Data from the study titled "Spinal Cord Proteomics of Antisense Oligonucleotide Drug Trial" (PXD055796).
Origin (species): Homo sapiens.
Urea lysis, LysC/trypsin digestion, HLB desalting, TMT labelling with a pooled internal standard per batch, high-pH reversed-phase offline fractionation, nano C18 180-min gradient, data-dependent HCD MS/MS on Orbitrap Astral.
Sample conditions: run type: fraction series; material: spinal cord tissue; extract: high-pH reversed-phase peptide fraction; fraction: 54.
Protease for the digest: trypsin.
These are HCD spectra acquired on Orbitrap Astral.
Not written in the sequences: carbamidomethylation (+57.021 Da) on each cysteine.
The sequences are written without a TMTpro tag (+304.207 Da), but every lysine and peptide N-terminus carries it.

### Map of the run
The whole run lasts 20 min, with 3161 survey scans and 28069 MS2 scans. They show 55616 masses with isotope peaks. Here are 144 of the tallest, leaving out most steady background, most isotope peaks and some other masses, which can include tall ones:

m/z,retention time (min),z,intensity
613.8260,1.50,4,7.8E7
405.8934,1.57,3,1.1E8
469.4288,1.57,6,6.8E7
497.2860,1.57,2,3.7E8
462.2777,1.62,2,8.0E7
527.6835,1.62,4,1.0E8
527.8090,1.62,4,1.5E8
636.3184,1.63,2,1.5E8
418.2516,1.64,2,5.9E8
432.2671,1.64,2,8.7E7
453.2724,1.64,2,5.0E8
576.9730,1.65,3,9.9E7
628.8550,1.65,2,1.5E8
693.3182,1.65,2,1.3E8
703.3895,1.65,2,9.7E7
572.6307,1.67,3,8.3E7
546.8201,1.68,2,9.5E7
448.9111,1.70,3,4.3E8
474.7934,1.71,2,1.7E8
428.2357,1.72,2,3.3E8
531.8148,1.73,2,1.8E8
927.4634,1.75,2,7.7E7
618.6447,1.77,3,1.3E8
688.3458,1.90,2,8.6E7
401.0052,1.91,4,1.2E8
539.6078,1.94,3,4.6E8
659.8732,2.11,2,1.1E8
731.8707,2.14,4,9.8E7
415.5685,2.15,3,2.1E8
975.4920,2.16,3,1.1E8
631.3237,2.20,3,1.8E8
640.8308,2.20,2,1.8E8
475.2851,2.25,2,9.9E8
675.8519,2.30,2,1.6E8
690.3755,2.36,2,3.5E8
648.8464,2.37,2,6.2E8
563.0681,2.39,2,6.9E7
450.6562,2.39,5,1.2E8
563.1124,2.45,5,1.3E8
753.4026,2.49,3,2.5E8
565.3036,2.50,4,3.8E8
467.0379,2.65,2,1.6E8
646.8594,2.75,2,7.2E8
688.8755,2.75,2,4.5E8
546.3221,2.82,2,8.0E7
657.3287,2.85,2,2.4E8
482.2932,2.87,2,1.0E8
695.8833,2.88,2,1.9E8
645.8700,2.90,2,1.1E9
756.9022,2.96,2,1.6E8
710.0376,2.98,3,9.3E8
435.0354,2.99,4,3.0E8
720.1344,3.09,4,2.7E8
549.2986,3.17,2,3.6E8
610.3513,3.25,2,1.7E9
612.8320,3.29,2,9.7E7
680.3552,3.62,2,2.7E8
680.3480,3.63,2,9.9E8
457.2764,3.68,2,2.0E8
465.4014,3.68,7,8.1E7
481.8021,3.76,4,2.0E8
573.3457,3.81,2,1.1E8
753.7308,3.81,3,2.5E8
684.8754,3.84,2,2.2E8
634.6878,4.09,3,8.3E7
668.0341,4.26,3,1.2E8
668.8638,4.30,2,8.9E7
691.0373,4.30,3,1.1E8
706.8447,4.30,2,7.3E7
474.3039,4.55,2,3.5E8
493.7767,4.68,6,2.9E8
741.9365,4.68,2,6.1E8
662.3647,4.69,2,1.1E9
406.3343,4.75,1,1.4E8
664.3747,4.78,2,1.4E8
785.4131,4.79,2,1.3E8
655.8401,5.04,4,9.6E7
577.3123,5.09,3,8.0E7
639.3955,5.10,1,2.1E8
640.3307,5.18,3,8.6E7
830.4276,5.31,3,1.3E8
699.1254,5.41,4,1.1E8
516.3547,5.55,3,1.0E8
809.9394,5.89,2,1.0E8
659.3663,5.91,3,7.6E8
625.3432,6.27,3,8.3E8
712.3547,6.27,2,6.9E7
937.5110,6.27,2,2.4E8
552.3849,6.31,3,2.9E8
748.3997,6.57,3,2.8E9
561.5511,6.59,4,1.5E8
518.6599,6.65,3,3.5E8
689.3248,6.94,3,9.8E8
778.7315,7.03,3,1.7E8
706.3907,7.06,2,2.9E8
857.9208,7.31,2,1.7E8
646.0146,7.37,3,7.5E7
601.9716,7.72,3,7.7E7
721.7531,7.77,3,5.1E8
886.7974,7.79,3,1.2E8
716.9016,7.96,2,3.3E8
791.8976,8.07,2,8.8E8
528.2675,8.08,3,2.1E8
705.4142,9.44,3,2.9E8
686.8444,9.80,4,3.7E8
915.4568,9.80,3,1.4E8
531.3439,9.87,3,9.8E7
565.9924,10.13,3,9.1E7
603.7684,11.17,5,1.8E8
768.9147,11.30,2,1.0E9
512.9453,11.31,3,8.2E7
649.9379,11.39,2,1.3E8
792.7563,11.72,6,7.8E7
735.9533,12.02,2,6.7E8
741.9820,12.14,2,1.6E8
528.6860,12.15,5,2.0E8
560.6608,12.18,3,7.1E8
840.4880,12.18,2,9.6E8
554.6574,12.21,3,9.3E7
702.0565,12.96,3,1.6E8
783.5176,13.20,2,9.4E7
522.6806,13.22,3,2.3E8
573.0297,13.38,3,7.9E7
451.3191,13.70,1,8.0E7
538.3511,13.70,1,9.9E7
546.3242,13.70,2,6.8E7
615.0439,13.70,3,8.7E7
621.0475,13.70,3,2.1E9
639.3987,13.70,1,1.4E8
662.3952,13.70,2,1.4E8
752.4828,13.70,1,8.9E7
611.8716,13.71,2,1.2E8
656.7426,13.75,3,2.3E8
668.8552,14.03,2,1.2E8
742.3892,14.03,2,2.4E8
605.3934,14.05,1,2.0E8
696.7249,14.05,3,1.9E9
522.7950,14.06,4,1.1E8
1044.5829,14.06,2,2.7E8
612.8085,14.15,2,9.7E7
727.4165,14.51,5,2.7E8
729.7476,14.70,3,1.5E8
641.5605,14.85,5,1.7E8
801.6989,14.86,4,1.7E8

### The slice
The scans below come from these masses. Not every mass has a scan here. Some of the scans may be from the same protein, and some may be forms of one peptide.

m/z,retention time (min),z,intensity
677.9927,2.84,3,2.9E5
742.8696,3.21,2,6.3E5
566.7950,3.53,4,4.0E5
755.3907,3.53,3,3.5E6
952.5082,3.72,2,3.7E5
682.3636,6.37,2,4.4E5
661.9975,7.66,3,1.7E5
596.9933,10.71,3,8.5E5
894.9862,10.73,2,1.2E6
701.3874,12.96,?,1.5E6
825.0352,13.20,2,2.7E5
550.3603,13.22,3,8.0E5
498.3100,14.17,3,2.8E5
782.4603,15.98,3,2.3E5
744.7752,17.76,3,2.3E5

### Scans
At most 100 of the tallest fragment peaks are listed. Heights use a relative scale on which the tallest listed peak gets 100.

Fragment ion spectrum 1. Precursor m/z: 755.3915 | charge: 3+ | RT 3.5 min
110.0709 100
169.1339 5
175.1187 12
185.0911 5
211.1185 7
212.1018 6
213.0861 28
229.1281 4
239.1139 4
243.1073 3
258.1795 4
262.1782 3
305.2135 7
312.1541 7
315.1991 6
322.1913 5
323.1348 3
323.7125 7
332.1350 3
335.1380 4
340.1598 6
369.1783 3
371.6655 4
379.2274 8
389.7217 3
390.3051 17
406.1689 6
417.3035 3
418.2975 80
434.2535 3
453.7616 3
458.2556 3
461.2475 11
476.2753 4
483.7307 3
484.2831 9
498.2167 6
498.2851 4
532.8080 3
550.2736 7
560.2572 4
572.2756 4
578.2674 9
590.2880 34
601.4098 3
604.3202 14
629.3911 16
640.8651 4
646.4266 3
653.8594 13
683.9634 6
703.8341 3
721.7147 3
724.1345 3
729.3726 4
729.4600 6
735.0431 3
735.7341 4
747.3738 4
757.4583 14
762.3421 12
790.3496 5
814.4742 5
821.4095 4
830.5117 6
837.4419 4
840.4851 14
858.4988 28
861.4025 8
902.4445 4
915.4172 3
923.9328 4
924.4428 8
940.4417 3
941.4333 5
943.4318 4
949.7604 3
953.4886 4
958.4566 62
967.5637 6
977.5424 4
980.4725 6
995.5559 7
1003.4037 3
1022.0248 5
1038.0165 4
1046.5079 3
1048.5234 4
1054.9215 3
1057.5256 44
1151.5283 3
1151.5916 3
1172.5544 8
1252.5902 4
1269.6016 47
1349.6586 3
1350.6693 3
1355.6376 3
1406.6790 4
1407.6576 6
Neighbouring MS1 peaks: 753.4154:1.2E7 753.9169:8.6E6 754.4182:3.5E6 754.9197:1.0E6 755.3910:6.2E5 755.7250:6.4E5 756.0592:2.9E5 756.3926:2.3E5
Ranking: {"LPNQTHPDVPVGDESQAR": 0.99}
Protein: Serine--tRNA ligase, mitochondrial (SARS2, Q9NP81)
Fragment assignments: 110.0709 is imm. H | 175.1187 is y1 | 185.0911 is int. PD-CO | 211.1185 is int. TH-CO | 212.1018 is int. PN | 213.0861 is int. PD | 229.1281 is y2-NH3 | 239.1139 is int. TH | 243.1073 is int. NQ | 305.2135 is whole tag | 312.1541 is int. PDV | 340.1598 is int. PNQ | 369.1783 is int. PVGD | 390.3051 is a1 | 418.2975 is b1 | 461.2475 is y4 | 498.2167 is int. PVGDE | 498.2851 is b6^2 | 572.2756 is y5-H2O | 578.2674 is y11-NH3^2 | 590.2880 is y5 | 604.3202 is b8^2 | 629.3911 is b3 | 653.8594 is b9^2 | 703.8341 is y13^2 | 729.4600 is a4 | 757.4583 is b4 | 762.3421 is y7 | 840.4851 is b5-H2O | 858.4988 is b5 | 861.4025 is y8 | 915.4172 is y17-NH3^2 | 923.9328 is y17^2 | 924.4428 is y17^2+i | 940.4417 is y9-H2O | 941.4333 is y9-NH3 | 958.4566 is y9 | 967.5637 is a6 | 977.5424 is b6-H2O | 995.5559 is b6 | 1057.5256 is y10 | 1172.5544 is y11 | 1252.5902 is y12-NH3 | 1269.6016 is y12 | 1406.6790 is y13

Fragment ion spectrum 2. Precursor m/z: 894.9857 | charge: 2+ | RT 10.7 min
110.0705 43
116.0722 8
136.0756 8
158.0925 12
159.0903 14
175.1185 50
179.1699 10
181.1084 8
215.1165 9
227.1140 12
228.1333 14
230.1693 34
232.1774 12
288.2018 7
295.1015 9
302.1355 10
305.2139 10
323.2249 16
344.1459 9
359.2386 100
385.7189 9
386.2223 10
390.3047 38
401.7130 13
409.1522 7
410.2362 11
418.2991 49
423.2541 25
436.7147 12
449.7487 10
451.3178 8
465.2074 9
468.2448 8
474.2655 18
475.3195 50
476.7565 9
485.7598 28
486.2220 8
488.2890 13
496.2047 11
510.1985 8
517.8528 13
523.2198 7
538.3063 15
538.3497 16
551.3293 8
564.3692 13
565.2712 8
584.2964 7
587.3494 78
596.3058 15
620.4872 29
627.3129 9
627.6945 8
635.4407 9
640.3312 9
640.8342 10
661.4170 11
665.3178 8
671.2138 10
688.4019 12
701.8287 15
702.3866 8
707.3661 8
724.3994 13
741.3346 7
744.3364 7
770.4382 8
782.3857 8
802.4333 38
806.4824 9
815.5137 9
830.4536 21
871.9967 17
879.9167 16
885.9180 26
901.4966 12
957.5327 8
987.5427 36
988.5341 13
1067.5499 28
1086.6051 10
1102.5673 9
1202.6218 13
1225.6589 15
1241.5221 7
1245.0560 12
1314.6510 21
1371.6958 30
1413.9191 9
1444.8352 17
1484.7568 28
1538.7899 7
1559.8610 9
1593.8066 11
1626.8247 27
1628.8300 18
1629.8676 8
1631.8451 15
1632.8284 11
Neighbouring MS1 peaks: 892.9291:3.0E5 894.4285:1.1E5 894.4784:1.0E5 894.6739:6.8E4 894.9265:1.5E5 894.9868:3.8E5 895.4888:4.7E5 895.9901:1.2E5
Ranking: {"LGPDDVSVDIDAIR": 0.99}
Protein: Ubiquitin-protein ligase E3A (UBE3A, Q05086)
Fragment assignments: 158.0925 is y1-NH3 | 175.1185 is y1 | 288.2018 is y2 | 302.1355 is int. DVS | 305.2139 is whole tag | 344.1459 is int. DID | 359.2386 is y3 | 390.3047 is a1 | 418.2991 is b1 | 474.2655 is y4 | 475.3195 is b2 | 485.7598 is y9-NH3^2 | 587.3494 is y5 | 702.3866 is y6 | 802.4333 is b5 | 901.4966 is b6 | 987.5427 is y9 | 988.5341 is b7 | 1102.5673 is y10 | 1202.6218 is b9 | 1314.6510 is y12 | 1371.6958 is y13

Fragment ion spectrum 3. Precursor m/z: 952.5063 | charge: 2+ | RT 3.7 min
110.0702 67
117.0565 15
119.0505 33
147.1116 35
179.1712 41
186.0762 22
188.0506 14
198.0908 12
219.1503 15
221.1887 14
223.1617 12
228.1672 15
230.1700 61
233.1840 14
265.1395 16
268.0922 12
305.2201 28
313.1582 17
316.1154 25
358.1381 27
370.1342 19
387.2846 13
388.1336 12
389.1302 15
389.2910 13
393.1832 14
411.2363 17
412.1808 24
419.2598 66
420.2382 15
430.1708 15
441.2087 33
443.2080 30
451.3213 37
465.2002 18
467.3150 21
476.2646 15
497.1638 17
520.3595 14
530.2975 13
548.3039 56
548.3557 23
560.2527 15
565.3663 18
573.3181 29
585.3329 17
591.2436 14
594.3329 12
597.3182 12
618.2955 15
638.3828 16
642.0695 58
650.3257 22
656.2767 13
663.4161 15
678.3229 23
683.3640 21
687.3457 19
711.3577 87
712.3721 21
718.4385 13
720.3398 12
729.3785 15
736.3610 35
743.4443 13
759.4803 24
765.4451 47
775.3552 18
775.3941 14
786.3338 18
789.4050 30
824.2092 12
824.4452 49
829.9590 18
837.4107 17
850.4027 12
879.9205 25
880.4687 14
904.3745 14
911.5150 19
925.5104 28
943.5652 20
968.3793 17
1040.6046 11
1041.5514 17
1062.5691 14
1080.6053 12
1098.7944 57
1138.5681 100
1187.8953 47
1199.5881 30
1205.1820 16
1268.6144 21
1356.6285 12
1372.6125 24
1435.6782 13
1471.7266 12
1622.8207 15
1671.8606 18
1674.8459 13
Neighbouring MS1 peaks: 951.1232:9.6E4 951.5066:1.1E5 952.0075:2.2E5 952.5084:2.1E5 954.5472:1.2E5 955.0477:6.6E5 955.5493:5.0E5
Ranking: {"NEYLQADEANK isolated at M+1": 0.99}
Protein: E3 ubiquitin-protein ligase RNF14 (RNF14, Q9UBS8)
Fragment assignments: 316.1154 is int. ADE | 419.2598 is b1 | 451.3213 is y1 | 476.2646 is y6^2 | 530.2975 is b2-H2O | 548.3039 is b2 | 565.3663 is y2 | 683.3640 is a3 | 711.3577 is b3 | 765.4451 is y4 | 824.4452 is b4 | 880.4687 is y5 | 1138.5681 is b7 | 1435.6782 is b10-NH3

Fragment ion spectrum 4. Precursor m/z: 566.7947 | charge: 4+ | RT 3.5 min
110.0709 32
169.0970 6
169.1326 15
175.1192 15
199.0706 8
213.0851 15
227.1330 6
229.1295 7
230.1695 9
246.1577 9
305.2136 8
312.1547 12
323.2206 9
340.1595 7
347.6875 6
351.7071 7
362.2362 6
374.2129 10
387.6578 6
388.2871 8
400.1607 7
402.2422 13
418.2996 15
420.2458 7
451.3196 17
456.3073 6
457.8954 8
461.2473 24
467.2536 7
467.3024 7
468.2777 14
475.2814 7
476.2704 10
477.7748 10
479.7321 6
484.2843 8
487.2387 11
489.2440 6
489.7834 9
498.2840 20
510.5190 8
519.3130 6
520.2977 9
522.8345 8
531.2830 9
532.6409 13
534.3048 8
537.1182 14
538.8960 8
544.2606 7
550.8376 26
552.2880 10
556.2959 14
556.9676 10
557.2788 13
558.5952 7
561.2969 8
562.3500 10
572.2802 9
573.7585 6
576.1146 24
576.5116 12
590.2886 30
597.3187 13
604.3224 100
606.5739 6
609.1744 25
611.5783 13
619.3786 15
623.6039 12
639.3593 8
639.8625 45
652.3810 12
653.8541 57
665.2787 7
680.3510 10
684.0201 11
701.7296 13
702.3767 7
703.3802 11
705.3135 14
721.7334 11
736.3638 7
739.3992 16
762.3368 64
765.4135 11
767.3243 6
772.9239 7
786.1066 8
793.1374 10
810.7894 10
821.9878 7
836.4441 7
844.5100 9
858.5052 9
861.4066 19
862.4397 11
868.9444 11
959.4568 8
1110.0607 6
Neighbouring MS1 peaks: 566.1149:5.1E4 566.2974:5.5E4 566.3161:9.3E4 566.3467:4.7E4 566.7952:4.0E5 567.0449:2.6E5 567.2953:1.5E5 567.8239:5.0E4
The same neutral mass as scan 1, in a different charge state and at about the same time. Recurring here: scan 1's b6^2, b8^2, b9^2, y1, y4, y5, y7 and y8.
Ranking: {"LPNQTHPDVPVGDESQAR": 0.99}
Protein: Serine--tRNA ligase, mitochondrial (SARS2, Q9NP81)
Fragment assignments: 110.0709 is imm. H | 175.1192 is y1 | 229.1295 is y2-NH3 | 246.1577 is y2 | 305.2136 is whole tag | 312.1547 is int. PDV | 340.1595 is int. PNQ | 374.2129 is y3 | 418.2996 is b1 | 461.2473 is y4 | 479.7321 is y9^2 | 498.2840 is b6^2 | 572.2802 is y5-H2O | 590.2886 is y5 | 604.3224 is b8^2 | 653.8541 is b9^2 | 702.3767 is b10^2 | 705.3135 is y6 | 762.3368 is y7 | 858.5052 is b5 | 861.4066 is y8

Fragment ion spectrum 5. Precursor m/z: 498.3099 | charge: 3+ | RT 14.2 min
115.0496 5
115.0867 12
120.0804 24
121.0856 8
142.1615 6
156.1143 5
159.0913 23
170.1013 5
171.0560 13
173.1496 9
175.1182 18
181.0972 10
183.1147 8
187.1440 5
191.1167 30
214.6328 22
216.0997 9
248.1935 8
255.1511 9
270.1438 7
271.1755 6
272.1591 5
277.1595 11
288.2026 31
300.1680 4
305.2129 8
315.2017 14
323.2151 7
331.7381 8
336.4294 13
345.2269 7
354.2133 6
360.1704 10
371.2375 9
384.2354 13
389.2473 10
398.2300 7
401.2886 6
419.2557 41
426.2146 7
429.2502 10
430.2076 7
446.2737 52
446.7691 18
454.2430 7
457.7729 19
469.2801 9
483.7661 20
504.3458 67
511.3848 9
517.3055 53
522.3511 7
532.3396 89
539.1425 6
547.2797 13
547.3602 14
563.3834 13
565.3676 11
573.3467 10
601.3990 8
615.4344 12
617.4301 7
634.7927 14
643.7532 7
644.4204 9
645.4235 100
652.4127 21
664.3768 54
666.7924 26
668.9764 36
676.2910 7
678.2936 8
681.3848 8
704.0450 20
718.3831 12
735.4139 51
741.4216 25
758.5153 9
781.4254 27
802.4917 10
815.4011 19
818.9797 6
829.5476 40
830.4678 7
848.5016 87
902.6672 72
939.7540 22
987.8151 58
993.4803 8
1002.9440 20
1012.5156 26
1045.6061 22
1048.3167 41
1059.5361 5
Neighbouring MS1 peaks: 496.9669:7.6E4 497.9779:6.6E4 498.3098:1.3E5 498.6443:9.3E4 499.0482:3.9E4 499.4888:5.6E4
Ranking: {"NIILAFAGTLR": 0.99}
Protein: Glycogen debranching enzyme (AGL, P35573)
Fragment assignments: 120.0804 is imm. F | 175.1182 is y1 | 214.6328 is y4-H2O^2 | 271.1755 is y2-NH3 | 272.1591 is int. GTL | 288.2026 is y2 | 305.2129 is whole tag | 371.2375 is y3-H2O | 389.2473 is y3 | 419.2557 is b1 | 429.2502 is y4-NH3 | 446.2737 is y4 | 504.3458 is a2 | 517.3055 is y5 | 532.3396 is b2 | 617.4301 is a3 | 645.4235 is b3 | 664.3768 is y6 | 718.3831 is y7-NH3 | 735.4139 is y7 | 758.5153 is b4 | 829.5476 is b5 | 848.5016 is y8

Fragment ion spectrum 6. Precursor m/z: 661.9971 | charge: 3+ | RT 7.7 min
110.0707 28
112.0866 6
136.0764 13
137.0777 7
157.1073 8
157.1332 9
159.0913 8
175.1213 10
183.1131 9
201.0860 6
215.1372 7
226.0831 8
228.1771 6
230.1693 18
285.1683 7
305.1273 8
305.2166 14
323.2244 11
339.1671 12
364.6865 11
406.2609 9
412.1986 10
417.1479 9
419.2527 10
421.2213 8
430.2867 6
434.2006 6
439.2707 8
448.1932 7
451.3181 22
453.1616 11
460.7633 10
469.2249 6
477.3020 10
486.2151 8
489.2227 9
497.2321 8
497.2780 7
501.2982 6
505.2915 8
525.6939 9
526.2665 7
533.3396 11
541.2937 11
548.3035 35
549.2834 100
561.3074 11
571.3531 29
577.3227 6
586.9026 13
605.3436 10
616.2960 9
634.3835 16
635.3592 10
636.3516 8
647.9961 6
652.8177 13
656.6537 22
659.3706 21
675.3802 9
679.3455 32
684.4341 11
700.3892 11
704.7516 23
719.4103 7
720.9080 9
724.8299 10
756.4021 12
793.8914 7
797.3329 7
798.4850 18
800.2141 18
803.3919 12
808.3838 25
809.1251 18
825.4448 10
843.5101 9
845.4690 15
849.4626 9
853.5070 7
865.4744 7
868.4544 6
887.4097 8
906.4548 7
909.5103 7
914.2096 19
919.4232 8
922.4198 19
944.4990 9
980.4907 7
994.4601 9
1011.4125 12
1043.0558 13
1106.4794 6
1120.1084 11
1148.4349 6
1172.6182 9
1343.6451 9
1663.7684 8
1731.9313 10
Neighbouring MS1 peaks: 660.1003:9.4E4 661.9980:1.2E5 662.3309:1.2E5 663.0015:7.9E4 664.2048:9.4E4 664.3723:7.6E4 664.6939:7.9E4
Ranking: {"AGDMENAENILTVM[Oxidation]R": 0.90}
Protein: Leucine-rich PPR motif-containing protein, mitochondrial (LRPPRC, P42704)
Fragment assignments: 112.0866 is imm. R-NH3 | 175.1213 is y1 | 305.1273 is y2-NH3 | 305.2166 is whole tag | 421.2213 is y3 | 548.3035 is b3 | 635.3592 is y5 | 679.3455 is b4 | 798.4850 is y7-CH4SO | 808.3838 is b5 | 845.4690 is y7-NH3 | 922.4198 is b6

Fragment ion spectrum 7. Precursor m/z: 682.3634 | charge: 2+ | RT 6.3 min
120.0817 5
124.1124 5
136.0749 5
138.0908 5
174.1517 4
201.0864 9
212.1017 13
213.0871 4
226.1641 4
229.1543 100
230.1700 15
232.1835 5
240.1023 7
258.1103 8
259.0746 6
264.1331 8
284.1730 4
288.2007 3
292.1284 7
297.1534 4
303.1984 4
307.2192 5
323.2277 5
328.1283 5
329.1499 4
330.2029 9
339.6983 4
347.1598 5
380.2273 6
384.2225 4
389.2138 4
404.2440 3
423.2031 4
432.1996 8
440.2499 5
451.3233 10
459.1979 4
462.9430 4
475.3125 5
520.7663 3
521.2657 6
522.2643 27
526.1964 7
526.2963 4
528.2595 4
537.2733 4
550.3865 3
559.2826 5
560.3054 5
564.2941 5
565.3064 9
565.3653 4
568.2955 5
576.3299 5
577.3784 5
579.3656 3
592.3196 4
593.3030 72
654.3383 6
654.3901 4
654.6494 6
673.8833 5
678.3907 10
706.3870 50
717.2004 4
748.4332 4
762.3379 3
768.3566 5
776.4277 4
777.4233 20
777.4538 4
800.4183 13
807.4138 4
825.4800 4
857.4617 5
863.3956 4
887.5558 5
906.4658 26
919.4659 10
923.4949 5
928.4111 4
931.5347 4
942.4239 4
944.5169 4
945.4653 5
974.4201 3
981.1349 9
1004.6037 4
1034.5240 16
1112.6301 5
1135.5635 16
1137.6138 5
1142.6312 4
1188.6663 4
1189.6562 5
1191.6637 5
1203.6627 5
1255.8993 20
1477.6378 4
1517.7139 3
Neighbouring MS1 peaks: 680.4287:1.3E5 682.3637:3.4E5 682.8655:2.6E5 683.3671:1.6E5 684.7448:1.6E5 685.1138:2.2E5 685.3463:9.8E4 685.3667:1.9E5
Ranking: {"CGAIAEQTPI": 0.99}
Protein: Leucine-rich PPR motif-containing protein, mitochondrial (LRPPRC, P42704)
Fragment assignments: 201.0864 is int. AE | 229.1543 is y2 | 258.1103 is int. EQ | 330.2029 is y3 | 440.2499 is y4-H2O | 522.2643 is b2 | 565.3064 is a3 | 593.3030 is b3 | 678.3907 is a4 | 706.3870 is b4 | 777.4233 is b5 | 906.4658 is b6 | 1034.5240 is b7 | 1135.5635 is b8

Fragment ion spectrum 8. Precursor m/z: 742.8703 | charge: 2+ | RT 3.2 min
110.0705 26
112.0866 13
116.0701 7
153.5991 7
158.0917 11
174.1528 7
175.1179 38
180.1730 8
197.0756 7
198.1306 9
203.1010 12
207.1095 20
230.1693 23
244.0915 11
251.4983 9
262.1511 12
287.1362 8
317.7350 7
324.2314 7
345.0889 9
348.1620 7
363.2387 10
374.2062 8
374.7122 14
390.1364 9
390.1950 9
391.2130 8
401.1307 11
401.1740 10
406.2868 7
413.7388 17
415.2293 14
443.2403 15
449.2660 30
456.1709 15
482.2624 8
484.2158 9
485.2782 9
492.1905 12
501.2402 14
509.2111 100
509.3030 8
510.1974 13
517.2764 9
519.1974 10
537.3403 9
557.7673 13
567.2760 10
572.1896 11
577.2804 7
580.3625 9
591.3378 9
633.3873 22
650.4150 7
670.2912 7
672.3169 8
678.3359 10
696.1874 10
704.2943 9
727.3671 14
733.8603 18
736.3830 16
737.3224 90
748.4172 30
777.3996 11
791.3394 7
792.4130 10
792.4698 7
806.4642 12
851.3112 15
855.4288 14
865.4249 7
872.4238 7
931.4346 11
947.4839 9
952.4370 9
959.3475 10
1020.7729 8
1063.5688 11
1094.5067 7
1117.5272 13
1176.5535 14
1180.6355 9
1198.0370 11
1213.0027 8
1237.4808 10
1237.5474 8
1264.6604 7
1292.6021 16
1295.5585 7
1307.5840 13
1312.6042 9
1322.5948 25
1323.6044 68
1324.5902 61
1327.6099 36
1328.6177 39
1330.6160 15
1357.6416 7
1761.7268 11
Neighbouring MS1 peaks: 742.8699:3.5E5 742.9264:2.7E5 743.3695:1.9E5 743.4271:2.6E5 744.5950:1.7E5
Ranking: {"SGALDLDSCSR": 0.99}
Protein: Myogenesis-regulating glycosidase (MYORG, Q6NSJ0)
Fragment assignments: 112.0866 is imm. R-NH3 | 158.0917 is y1-NH3 | 175.1179 is y1 | 262.1511 is y2 | 449.2660 is b2 | 492.1905 is y4-NH3 | 509.2111 is y4 | 633.3873 is b4 | 733.8603 is p-H2O^2 | 737.3224 is y6 | 748.4172 is b5 | 1063.5688 is b8 | 1292.6021 is b10-H2O

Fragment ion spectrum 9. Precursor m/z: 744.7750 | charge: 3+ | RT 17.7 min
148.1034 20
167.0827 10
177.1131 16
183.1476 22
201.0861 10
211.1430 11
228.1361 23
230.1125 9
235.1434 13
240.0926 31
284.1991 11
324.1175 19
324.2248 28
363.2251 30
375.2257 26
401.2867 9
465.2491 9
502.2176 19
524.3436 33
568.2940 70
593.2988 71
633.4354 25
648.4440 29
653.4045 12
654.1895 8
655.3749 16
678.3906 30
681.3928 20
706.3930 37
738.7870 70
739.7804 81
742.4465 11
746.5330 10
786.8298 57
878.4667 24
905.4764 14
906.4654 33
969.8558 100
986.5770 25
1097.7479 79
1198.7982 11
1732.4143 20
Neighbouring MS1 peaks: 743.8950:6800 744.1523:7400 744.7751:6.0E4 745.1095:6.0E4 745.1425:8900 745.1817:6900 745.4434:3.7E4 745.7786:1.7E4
Relative to scan 7, the neutral mass is about 868.59 Da heavier. The peaks in common include scan 7's b3, b4 and b6. Shifted by that mass: scan 7's y2 to 1097.7479 (y9 here), y3 to 1198.7982 (y10 here).
Ranking: {"CGAIAEQTPILLLFLLR": 0.90}
Protein: Leucine-rich PPR motif-containing protein, mitochondrial (LRPPRC, P42704)
Fragment assignments: 401.2867 is y3 | 465.2491 is b1 | 593.2988 is b3 | 678.3906 is a4 | 706.3930 is b4 | 906.4654 is b6 | 1097.7479 is y9 | 1198.7982 is y10

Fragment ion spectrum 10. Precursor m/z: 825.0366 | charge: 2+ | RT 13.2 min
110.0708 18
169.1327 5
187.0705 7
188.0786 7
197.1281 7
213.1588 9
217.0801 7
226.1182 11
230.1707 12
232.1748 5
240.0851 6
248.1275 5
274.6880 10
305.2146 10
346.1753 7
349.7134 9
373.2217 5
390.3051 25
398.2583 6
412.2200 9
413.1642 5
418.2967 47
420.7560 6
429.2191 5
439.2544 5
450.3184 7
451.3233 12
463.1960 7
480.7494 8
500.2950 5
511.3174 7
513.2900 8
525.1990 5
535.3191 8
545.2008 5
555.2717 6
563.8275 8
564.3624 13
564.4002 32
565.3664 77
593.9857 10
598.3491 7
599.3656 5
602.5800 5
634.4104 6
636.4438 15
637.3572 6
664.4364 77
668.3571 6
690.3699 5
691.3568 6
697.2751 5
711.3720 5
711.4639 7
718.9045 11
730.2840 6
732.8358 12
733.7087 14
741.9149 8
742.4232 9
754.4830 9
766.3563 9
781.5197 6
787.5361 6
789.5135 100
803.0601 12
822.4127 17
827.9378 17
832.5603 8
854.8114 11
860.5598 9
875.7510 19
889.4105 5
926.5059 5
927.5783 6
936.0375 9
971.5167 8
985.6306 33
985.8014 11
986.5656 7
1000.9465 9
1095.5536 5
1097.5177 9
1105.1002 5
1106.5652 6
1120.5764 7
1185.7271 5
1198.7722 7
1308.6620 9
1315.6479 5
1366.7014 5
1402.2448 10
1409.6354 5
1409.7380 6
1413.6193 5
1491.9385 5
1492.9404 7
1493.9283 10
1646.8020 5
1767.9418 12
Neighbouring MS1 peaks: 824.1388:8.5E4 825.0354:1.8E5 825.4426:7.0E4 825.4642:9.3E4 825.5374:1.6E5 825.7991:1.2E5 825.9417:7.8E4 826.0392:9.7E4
Ranking: {"IFVPVPQLK": 0.98}
Protein: Small ribosomal subunit protein eS7 (RPS7, P62081)
Fragment assignments: 305.2146 is whole tag | 390.3051 is a1 | 418.2967 is b1 | 451.3233 is y1 | 564.4002 is y2 | 565.3664 is b2 | 636.4438 is a3 | 664.4364 is b3 | 789.5135 is y4 | 832.5603 is a5 | 860.5598 is b5 | 985.6306 is y6 | 1198.7722 is b8

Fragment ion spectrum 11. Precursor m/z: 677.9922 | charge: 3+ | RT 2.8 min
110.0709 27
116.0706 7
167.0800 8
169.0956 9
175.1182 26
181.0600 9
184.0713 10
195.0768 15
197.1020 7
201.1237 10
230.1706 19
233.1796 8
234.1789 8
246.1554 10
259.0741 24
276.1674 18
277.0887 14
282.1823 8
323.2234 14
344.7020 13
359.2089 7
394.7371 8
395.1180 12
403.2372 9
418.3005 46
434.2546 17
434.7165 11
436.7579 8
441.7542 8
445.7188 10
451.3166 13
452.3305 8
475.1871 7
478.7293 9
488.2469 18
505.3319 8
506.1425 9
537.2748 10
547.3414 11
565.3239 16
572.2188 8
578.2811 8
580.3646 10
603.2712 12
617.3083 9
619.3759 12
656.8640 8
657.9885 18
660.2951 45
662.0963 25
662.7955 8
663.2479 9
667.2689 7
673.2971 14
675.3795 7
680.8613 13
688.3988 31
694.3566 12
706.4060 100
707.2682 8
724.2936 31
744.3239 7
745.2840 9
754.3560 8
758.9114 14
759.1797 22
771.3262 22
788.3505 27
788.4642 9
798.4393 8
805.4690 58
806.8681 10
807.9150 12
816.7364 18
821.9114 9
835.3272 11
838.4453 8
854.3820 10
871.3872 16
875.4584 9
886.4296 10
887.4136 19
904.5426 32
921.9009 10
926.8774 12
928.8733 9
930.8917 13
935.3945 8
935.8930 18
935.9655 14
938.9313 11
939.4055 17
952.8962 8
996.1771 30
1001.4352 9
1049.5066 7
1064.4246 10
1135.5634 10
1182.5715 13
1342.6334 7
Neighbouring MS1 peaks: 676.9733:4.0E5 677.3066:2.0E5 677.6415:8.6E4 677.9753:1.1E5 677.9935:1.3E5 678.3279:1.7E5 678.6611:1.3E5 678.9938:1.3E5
Ranking: {"ISGGSVVEM[Oxidation]QGDEM[Oxidation]TR": 0.99}
Protein: Isocitrate dehydrogenase [NADP] cytoplasmic (IDH1, O75874)
Fragment assignments: 175.1182 is y1 | 276.1674 is y2 | 418.3005 is b1 | 488.2469 is y4-CH4SO | 505.3319 is b2 | 603.2712 is y5-CH4SO | 619.3759 is b4 | 660.2951 is y6-CH4SO | 667.2689 is y5 | 688.3988 is b5-H2O | 706.4060 is b5 | 707.2682 is y6-NH3 | 724.2936 is y6 | 788.3505 is y7-CH4SO | 805.4690 is b6 | 835.3272 is y7-NH3 | 904.5426 is b7 | 935.3945 is y8-CH4SO

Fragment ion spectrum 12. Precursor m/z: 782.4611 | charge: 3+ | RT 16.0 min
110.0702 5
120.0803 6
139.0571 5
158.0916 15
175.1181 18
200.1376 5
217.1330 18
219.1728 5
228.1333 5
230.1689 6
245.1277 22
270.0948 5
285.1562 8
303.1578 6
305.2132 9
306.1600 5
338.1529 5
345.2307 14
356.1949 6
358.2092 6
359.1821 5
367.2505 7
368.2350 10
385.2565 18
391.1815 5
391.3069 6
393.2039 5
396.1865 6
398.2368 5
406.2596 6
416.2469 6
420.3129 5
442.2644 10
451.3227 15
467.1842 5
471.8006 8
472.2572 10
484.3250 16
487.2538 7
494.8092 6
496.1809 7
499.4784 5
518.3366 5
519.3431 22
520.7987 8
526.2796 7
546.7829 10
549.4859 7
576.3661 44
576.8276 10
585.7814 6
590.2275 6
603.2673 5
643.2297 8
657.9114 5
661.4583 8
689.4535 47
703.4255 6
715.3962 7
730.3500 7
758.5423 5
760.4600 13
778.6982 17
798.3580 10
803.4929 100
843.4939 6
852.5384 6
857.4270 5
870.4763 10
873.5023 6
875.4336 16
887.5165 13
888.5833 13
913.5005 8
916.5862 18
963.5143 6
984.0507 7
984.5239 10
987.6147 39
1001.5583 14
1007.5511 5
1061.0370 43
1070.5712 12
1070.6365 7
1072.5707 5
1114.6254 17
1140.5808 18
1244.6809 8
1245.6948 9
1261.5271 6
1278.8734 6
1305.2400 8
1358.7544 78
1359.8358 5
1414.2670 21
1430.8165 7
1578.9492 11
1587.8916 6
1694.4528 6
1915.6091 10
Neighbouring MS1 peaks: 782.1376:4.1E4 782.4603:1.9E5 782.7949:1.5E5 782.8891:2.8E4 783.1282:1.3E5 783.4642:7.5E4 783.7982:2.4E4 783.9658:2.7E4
Ranking: {"TLGLNIAPFINQFQVPIR": 0.99}
Protein: Protein arginine N-methyltransferase 9 (PRMT9, Q6P2P2)
Fragment assignments: 120.0803 is imm. F | 158.0916 is y1-NH3 | 175.1181 is y1 | 200.1376 is int. LN-CO | 217.1330 is int. PF-CO | 228.1333 is int. LN | 245.1277 is int. PF | 285.1562 is int. GLN | 305.2132 is whole tag | 356.1949 is int. INQ | 358.2092 is int. PFI | 368.2350 is y3-NH3 | 385.2565 is y3 | 398.2368 is int. LGLN | 406.2596 is b1 | 472.2572 is int. PFIN | 484.3250 is y4 | 519.3431 is b2 | 576.3661 is b3 | 661.4583 is a4 | 689.4535 is b4 | 715.3962 is y12^2 | 803.4929 is b5 | 870.4763 is y7-NH3 | 887.5165 is y7 | 888.5833 is a6 | 916.5862 is b6 | 984.5239 is y8-NH3 | 987.6147 is b7 | 1001.5583 is y8 | 1114.6254 is y9 | 1244.6809 is y10-NH3 | 1245.6948 is y10-NH3+i | 1358.7544 is y11

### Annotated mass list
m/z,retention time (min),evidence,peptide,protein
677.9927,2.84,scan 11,ISGGSVVEM[Oxidation]QGDEM[Oxidation]TR,IDH1
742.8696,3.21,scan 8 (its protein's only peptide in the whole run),SGALDLDSCSR,MYORG (rests on one peptide)
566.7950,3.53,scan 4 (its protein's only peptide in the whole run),LPNQTHPDVPVGDESQAR,SARS2 (rests on one peptide)
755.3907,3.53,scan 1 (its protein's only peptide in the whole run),LPNQTHPDVPVGDESQAR,SARS2 (rests on one peptide)
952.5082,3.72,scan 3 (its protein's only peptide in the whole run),NEYLQADEANK isolated at M+1,RNF14 (rests on one peptide)
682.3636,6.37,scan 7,CGAIAEQTPI,LRPPRC
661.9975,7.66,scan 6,AGDMENAENILTVM[Oxidation]R,LRPPRC
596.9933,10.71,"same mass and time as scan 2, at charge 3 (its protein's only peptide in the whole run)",LGPDDVSVDIDAIR,UBE3A (rests on one peptide)
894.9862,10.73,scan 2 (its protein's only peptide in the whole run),LGPDDVSVDIDAIR,UBE3A (rests on one peptide)
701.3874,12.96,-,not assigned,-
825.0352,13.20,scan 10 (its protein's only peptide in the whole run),IFVPVPQLK,RPS7 (rests on one peptide)
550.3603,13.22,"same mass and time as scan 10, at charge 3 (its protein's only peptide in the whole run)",IFVPVPQLK,RPS7 (rests on one peptide)
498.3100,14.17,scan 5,NIILAFAGTLR,AGL
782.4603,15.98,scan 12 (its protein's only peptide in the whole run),TLGLNIAPFINQFQVPIR,PRMT9 (rests on one peptide)
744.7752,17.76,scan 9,CGAIAEQTPILLLFLLR,LRPPRC

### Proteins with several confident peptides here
- Scans 6, 7 and 9: 3 peptides of Leucine-rich PPR motif-containing protein, mitochondrial (LRPPRC, P42704). These scans cover residues 245-259 and 1277-1293 of its 1394 residues.